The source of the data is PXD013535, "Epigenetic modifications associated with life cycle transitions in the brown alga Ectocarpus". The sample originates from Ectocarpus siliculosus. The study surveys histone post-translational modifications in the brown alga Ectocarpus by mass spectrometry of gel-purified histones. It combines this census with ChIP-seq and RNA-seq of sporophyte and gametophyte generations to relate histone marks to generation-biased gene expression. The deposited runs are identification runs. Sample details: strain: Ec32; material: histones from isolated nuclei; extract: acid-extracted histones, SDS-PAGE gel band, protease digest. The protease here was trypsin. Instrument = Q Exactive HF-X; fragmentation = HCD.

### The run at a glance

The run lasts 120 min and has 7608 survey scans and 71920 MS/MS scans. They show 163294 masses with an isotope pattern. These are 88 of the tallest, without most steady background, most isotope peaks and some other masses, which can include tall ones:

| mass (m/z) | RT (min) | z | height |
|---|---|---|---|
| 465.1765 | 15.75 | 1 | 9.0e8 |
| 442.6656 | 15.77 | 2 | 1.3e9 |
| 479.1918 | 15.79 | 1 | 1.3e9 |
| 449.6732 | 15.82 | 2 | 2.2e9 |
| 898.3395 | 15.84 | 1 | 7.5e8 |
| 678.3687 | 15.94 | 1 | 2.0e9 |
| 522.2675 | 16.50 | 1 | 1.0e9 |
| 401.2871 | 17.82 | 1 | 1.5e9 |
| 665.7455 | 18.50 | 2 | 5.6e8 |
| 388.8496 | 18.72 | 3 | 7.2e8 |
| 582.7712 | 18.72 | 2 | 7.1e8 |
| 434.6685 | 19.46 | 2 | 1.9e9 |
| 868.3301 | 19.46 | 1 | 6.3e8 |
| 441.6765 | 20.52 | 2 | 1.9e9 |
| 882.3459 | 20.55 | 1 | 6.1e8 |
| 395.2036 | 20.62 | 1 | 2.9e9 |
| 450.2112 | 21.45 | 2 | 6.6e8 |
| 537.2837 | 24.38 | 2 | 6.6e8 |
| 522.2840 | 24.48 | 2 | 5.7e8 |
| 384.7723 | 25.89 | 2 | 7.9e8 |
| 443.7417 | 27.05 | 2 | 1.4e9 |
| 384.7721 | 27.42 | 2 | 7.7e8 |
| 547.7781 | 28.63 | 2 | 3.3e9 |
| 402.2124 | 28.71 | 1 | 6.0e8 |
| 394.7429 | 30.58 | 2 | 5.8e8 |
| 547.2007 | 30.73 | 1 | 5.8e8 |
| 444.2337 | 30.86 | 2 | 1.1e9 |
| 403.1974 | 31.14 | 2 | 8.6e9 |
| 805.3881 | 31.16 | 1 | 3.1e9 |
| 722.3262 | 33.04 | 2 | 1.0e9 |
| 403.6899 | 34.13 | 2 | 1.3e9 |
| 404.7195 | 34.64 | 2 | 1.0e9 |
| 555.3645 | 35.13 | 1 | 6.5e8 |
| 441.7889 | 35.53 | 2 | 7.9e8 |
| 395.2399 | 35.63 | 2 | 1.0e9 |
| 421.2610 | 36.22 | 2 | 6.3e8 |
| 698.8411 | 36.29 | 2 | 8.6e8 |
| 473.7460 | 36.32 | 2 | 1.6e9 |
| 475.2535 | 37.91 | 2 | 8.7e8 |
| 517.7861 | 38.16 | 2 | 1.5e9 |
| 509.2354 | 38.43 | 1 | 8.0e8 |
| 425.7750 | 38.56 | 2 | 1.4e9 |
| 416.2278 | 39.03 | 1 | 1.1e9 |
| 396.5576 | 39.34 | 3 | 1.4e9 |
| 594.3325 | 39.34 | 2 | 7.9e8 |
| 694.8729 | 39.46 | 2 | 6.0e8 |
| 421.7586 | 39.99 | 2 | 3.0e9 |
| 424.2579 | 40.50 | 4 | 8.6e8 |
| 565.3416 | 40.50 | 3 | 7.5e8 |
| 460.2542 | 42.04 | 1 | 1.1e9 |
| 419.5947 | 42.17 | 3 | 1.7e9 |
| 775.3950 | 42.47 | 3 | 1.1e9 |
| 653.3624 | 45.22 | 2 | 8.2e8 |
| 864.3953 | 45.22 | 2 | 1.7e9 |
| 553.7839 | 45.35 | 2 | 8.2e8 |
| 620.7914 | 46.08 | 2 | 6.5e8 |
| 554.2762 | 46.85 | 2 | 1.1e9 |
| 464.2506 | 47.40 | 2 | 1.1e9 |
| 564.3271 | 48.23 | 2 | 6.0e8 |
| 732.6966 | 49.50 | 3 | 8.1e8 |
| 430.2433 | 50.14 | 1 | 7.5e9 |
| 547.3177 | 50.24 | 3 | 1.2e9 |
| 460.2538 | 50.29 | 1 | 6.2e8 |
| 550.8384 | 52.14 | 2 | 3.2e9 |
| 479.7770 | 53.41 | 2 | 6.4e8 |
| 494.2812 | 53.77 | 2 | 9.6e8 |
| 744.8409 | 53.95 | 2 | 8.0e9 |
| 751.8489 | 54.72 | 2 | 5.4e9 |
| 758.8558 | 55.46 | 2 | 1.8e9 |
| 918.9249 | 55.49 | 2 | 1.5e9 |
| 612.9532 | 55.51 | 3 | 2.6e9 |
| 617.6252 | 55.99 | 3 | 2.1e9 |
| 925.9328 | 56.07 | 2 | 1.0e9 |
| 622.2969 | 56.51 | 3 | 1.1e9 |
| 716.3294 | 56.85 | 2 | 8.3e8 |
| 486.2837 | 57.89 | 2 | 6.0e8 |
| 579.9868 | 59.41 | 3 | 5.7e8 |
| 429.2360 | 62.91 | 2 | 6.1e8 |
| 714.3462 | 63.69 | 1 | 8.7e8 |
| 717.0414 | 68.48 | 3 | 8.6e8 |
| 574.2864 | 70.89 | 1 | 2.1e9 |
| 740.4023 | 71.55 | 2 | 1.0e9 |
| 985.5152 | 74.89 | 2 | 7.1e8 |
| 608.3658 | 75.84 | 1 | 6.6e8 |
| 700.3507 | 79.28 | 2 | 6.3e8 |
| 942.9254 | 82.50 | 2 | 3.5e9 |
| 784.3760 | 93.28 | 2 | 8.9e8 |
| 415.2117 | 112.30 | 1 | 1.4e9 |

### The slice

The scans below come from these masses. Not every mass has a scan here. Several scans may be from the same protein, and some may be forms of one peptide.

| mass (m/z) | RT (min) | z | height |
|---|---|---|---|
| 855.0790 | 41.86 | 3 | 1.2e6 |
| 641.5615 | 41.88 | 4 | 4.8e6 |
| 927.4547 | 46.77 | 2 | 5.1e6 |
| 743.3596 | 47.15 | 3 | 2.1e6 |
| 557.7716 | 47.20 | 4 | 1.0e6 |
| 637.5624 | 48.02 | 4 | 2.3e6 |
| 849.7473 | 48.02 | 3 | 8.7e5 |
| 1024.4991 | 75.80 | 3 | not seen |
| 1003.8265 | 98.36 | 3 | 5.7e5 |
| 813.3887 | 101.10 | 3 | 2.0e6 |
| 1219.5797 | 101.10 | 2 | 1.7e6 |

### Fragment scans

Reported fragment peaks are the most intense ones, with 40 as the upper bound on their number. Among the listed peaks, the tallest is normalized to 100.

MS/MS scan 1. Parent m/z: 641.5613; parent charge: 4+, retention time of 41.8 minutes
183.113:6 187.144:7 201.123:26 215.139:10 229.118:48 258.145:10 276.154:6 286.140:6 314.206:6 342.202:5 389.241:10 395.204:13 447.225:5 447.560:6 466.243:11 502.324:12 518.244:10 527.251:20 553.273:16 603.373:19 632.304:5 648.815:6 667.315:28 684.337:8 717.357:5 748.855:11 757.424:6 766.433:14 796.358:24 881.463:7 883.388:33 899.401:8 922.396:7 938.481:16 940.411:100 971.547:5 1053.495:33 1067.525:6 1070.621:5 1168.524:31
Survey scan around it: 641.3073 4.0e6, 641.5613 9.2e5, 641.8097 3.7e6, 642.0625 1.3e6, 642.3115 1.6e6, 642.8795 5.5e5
Assignment: YRM[Oxidation]DKTEKEVAEEGDYTLLEK
Match probability: 99%
Source protein: RxLR effector protein (Esi_0022_0100, D8LIG5)
Fragment annotation:
b7 940.411
y5 603.373
y8 938.481
y6 766.433
y4 502.324
b12^2+ 748.855
y2-H2O 258.145
y3 389.241
b11^2+ 684.337
b15^2+ 899.401
y7 881.463
y2 276.154
y9 1067.525
b10^2+ 648.815

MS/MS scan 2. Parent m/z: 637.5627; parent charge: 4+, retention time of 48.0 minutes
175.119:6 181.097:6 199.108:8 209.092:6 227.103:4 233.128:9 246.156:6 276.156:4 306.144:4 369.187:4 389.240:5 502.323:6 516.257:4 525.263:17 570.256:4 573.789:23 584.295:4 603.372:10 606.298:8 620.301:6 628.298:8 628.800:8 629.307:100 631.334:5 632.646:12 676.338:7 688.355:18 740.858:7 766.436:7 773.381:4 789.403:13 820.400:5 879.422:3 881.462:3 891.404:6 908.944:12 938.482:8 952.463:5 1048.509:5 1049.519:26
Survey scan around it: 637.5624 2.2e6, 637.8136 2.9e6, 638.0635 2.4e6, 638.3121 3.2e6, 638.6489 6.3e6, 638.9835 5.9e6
Relative to scan 1, the neutral mass is about 15.99 Da lighter. Recurring here: that scan's y2, y3, y4, y5, y6, y7 and y8. Shifted by that mass, divided by the ion's charge: that scan's b11^2+ to 676.338, b12^2+ to 740.858, b15^2+ to 891.404.
Assignment: YRMDKTEKEVAEEGDYTLLEK
Match probability: 90%
Source protein: RxLR effector protein (Esi_0022_0100, D8LIG5)
Fragment annotation:
y9-H2O 1049.519
y9-H2O^2+ 525.263
y5 603.372
y8 938.482
b11^2+ 676.338
b12^2+ 740.858
y6 766.436
y4 502.323
b15^2+ 891.404
y3 389.240
y2 276.156
y7 881.462

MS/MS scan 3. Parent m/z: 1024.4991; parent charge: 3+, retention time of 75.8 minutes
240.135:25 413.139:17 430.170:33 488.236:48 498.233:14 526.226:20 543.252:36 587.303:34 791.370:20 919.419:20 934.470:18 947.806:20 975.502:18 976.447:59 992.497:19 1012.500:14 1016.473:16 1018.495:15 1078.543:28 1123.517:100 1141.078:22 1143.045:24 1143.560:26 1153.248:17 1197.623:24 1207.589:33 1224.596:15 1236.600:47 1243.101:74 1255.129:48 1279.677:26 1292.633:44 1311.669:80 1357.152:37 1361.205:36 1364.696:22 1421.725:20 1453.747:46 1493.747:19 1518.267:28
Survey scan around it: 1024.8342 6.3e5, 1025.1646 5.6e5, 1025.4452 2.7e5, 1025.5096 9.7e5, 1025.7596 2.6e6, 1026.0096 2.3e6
Assignment: TEKEVAEEGDYTLLEKIFGQTSNNAER
Match probability: 99%
Source protein: RxLR effector protein (Esi_0022_0100, D8LIG5)
Fragment annotation:
y10 1123.517
y22^2+ 1243.101
y9 976.447
b4 488.236
y11 1236.600
y23^2+ 1292.633
y24^2+ 1357.152
b5 587.303
y21^2+ 1207.589
y19^2+ 1078.543
y20^2+ 1143.045
b20^2+ 1141.078
y12 1364.696
y25^3+ 947.806
y7 791.370
y8 919.419
y13 1493.747
y17^2+ 992.497
precursor-H2O^3+ 1018.495

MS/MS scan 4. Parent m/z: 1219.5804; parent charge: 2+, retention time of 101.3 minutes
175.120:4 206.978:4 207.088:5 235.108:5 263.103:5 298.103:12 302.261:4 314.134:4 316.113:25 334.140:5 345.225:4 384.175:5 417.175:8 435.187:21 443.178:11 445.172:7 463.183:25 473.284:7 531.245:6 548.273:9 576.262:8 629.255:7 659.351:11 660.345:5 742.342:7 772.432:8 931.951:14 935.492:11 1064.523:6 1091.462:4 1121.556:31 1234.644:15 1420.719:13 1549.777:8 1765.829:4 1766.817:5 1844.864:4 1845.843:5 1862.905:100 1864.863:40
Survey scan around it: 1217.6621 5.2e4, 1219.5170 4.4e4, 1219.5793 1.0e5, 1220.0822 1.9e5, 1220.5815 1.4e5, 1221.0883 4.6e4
Assignment: EADFIPSEEWLGEYLGEQGLR
Match probability: 99%
Source protein: RxLR effector protein (Esi_0022_0100, D8LIG5)
Fragment annotation:
y16 1862.905
y10 1121.556
b3 316.113
b4 463.183
a4 435.187
y11 1234.644
y16^2+ 931.951
y12 1420.719
b3-H2O 298.103
y6 659.351
y8 935.492
int(PSEE) 443.178
a5 548.273
b5 576.262
y13 1549.777
y7 772.432
b4-H2O 445.172
int(PSEEW) 629.255
y4 473.284
b7-H2O 742.342
y9 1064.523
int(ADF) 334.140
y16-NH3 1845.843
int(DF-CO) 235.108
int(DF) 263.103
y16-H2O 1844.864
y3 345.225
int(PSE) 314.134
y15 1765.829
y1 175.120

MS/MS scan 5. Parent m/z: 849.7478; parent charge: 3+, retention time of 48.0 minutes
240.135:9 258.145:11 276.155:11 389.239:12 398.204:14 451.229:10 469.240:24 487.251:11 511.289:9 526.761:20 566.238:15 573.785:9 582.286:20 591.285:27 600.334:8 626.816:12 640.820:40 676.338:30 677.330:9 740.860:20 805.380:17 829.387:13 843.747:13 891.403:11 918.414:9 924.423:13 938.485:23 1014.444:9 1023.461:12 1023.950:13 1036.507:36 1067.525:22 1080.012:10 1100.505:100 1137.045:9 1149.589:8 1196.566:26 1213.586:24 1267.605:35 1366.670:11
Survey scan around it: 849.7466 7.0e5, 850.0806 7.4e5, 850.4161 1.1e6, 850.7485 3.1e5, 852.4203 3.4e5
The same neutral mass as scan 2, at another charge and at about the same time. The peaks in common include scan 2's b11^2+, b12^2+, b15^2+, y2, y3 and y8.
Assignment: YRMDKTEKEVAEEGDYTLLEK
Match probability: 99%
Source protein: RxLR effector protein (Esi_0022_0100, D8LIG5)
Fragment annotation:
b10^2+ 640.820
y11 1267.605
b11^2+ 676.338
b9^2+ 591.285
y10 1196.566
y8 938.485
y9 1067.525
b12^2+ 740.860
b8^2+ 526.761
b13^2+ 805.380
b4 566.238
precursor-H2O^3+ 843.747
b7 924.423
y3 389.239
b17^2+ 1023.461
y2 276.155
b15^2+ 891.403
y12 1366.670
y2-H2O 258.145

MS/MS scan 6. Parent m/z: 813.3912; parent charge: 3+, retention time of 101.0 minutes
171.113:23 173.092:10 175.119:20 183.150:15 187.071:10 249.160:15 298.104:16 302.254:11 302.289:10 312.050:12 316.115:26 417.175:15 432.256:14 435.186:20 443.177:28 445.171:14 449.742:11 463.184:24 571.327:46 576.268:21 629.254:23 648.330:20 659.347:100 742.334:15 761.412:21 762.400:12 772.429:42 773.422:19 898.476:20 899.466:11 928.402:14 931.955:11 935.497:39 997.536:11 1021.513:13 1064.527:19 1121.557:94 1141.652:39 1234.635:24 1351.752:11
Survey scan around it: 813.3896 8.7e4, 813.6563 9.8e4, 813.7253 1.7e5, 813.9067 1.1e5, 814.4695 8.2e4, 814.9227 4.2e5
Same neutral mass as scan 4, at another charge and at about the same time. Recurring here: that scan's y1, y6, y7, y8, y9, y10, y11 and y16^2+.
Assignment: EADFIPSEEWLGEYLGEQGLR
Match probability: 99%
Source protein: RxLR effector protein (Esi_0022_0100, D8LIG5)
Fragment annotation:
y6 659.347
y10 1121.557
y7 772.429
y8 935.497
int(PSEE) 443.177
b3 316.115
y11 1234.635
b4 463.184
int(PSEEW) 629.254
int(LG) 171.113
b5 576.268
y1 175.119
a4 435.186
y9 1064.527
b3-H2O 298.104
b7-H2O 742.334
b4-H2O 445.171
y16^2+ 931.955
int(AD) 187.071
a2 173.092

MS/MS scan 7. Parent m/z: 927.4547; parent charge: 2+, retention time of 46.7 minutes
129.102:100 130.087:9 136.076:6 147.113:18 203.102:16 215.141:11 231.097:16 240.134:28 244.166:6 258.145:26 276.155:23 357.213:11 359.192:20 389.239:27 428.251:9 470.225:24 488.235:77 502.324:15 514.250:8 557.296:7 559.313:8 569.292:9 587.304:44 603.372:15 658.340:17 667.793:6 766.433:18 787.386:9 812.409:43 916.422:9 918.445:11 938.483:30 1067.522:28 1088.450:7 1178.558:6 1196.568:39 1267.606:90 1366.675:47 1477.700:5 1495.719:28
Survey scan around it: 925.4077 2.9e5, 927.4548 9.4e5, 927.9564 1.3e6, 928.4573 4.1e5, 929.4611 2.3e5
Against scan 5, the neutral mass is about 693.33 Da lighter. Shared peaks include that scan's y2, y3, y8, y9, y10, y11 and y12. Moved by the same mass: that scan's b7 to 231.097 (b2 here).
Assignment: TEKEVAEEGDYTLLEK
Match probability: 99%
Source protein: RxLR effector protein (Esi_0022_0100, D8LIG5)
Fragment annotation:
y1-H2O 129.102
y11 1267.606
b4 488.235
y12 1366.675
b5 587.304
y14^2+ 812.409
y10 1196.568
y8 938.483
y13 1495.719
y9 1067.522
y3 389.239
y2-H2O 258.145
b4-H2O 470.225
y2 276.155
b3 359.192
y6 766.433
y1 147.113
b6 658.340
a2 203.102
b2 231.097
y4 502.324
y5 603.372
int(KEV) 357.213
int(TL) 215.141
precursor-H2O^2+ 918.445
int(KEVA) 428.251
y1-NH3 130.087
b7 787.386
b8 916.422
b5-H2O 569.292
a5 559.313
y10-H2O 1178.558
Y immonium 136.076
b12-H2O^2+ 667.793
y13-H2O 1477.700

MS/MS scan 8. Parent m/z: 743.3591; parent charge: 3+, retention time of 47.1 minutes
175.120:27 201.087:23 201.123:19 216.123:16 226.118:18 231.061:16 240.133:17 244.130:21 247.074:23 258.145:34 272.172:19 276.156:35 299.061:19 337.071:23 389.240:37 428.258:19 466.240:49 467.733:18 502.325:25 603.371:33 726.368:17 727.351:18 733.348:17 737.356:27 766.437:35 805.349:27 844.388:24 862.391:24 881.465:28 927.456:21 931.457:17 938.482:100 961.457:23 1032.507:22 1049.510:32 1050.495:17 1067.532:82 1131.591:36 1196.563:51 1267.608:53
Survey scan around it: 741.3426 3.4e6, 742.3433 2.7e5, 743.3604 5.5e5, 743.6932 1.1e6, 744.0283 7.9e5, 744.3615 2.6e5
Against scan 5, the neutral mass is about 319.17 Da lighter. The peaks in common include that scan's y2, y3, y8, y9, y10 and y11. Shifted by that mass: that scan's b4 to 247.074 (b2 here).
Assignment: MDKTEKEVAEEGDYTLLEK
Match probability: 99%
Source protein: RxLR effector protein (Esi_0022_0100, D8LIG5)
Fragment annotation:
y8 938.482
y9 1067.532
y11 1267.608
y10 1196.563
y3 389.240
y6 766.437
y2 276.156
y2-H2O 258.145
y5 603.371
y9-H2O 1049.510
y7 881.465
precursor-H2O^3+ 737.356
y4 502.325
b7 862.391
b7-H2O 844.388
int(AE) 201.087
b2 247.074
b8 961.457
b9 1032.507
y16^2+ 927.456
int(DK) 244.130
y9-NH3 1050.495
b6 733.348

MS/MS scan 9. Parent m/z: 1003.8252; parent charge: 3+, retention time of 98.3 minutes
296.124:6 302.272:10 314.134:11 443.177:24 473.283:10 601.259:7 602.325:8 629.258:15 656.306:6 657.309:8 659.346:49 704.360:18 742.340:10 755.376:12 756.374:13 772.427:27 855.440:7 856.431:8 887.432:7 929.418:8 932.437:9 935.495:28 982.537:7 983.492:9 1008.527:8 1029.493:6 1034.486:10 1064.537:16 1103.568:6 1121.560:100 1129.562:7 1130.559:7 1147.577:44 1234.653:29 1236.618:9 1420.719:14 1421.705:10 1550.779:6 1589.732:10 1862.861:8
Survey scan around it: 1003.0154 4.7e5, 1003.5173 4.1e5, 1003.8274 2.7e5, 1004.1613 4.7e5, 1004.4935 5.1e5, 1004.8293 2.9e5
Against scan 6, the neutral mass is about 571.30 Da heavier. Recurring here: scan 6's y6, y7, y8, y9, y10 and y11. Moved by the same mass: scan 6's b3 to 887.432 (b8 here), b4 to 1034.486 (b9 here), b5 to 1147.577 (b10 here).
Assignment: GWSLKEADFIPSEEWLGEYLGEQGLR
Match probability: 90%
Source protein: RxLR effector protein (Esi_0022_0100, D8LIG5)
Fragment annotation:
y10 1121.560
y6 659.346
b10 1147.577
y11 1234.653
y8 935.495
y7 772.427
int(PSEE) 443.177
y9 1064.537
int(PSEEW) 629.258
y12 1420.719
b7-NH3 755.376
int(PSE) 314.134
int(PSEEWL) 742.340
y4 473.283
b9 1034.486
b14 1589.732
y5 602.325
b10-NH3 1130.559
b8 887.432
b10-H2O 1129.562
int(PSE-H2O) 296.124

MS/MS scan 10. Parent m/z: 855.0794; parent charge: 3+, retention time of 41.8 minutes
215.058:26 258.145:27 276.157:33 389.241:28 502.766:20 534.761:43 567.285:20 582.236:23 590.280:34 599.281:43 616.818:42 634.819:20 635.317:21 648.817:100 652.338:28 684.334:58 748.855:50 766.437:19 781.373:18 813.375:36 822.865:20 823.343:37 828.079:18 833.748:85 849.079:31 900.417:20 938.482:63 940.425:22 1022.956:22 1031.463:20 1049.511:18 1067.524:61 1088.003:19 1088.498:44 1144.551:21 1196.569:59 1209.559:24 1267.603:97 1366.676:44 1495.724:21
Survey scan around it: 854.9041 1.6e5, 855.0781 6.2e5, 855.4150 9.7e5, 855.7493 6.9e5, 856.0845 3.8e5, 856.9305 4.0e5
Same neutral mass as scan 1, in a different charge state and at about the same time. Recurring here: that scan's b10^2+, b11^2+, b12^2+, y2, y3, y6, y8 and y9.
Assignment: YRM[Oxidation]DKTEKEVAEEGDYTLLEK
Match probability: 99%
Source protein: RxLR effector protein (Esi_0022_0100, D8LIG5)
Fragment annotation:
b10^2+ 648.817
y11 1267.603
precursor-CH4SO^3+ 833.748
y8 938.482
y9 1067.524
y10 1196.569
b11^2+ 684.334
b12^2+ 748.855
b18^2+ isotope 1088.498
y12 1366.676
b8^2+ 534.761
b9^2+ 599.281
b13^2+ 813.375
b9-H2O^2+ 590.280
y2 276.157
precursor-H2O^3+ 849.079
y3 389.241
y2-H2O 258.145
b4 582.236
b7 940.425
b17-NH3^2+ 1022.956
y13 1495.724
b19^2+ 1144.551
b17^2+ 1031.463
b18^2+ 1088.003
y6 766.437
y9-H2O 1049.511

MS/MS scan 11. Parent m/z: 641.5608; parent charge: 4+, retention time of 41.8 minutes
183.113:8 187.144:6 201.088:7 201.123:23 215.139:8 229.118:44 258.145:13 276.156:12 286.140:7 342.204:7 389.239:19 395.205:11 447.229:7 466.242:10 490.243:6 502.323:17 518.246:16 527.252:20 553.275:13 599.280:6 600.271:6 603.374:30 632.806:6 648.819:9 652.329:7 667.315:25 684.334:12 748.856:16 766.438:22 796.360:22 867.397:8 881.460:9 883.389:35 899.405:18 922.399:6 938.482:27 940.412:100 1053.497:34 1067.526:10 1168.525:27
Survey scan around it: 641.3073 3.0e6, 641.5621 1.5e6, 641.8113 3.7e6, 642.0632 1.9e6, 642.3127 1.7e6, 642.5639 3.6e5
Same precursor as scan 1 and at about the same time. Shared peaks include scan 1's y2, y3, y4, y5, y6, y7, y8 and y9.
Assignment: YRM[Oxidation]DKTEKEVAEEGDYTLLEK
Match probability: 99%
Source protein: RxLR effector protein (Esi_0022_0100, D8LIG5)
Fragment annotation:
b7 940.412
int(EV) 229.118
y5 603.374
y8 938.482
int(EV-CO) 201.123
y6 766.438
y3 389.239
b15^2+ 899.405
y4 502.323
b12^2+ 748.856
y2-H2O 258.145
y2 276.156
b11^2+ 684.334
y9 1067.526
b10^2+ 648.819
y7 881.460
int(TL) 215.139
int(AE) 201.088
b7-H2O 922.399
b9^2+ 599.280
int(TL-CO) 187.144

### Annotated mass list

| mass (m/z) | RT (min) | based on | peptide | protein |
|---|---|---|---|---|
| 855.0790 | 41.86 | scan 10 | YRM[Oxidation]DKTEKEVAEEGDYTLLEK | RxLR effector protein (D8LIG5) |
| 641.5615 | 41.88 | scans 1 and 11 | YRM[Oxidation]DKTEKEVAEEGDYTLLEK | RxLR effector protein (D8LIG5) |
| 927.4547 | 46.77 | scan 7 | TEKEVAEEGDYTLLEK | RxLR effector protein (D8LIG5) |
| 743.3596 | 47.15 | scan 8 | MDKTEKEVAEEGDYTLLEK | RxLR effector protein (D8LIG5) |
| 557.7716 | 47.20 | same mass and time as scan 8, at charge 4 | MDKTEKEVAEEGDYTLLEK | RxLR effector protein (D8LIG5) |
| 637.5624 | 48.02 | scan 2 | YRMDKTEKEVAEEGDYTLLEK | RxLR effector protein (D8LIG5) |
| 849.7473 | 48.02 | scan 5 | YRMDKTEKEVAEEGDYTLLEK | RxLR effector protein (D8LIG5) |
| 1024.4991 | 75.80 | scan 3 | TEKEVAEEGDYTLLEKIFGQTSNNAER | RxLR effector protein (D8LIG5) |
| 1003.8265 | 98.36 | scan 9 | GWSLKEADFIPSEEWLGEYLGEQGLR | RxLR effector protein (D8LIG5) |
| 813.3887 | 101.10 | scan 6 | EADFIPSEEWLGEYLGEQGLR | RxLR effector protein (D8LIG5) |
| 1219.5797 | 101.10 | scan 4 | EADFIPSEEWLGEYLGEQGLR | RxLR effector protein (D8LIG5) |

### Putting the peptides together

- Scans 1, 2, 3, 4, 5, 6, 7, 8, 9, 10 and 11: 6 peptides of RxLR effector protein (Esi_0022_0100, D8LIG5). These scans cover residues 46-103 of its 232 residues.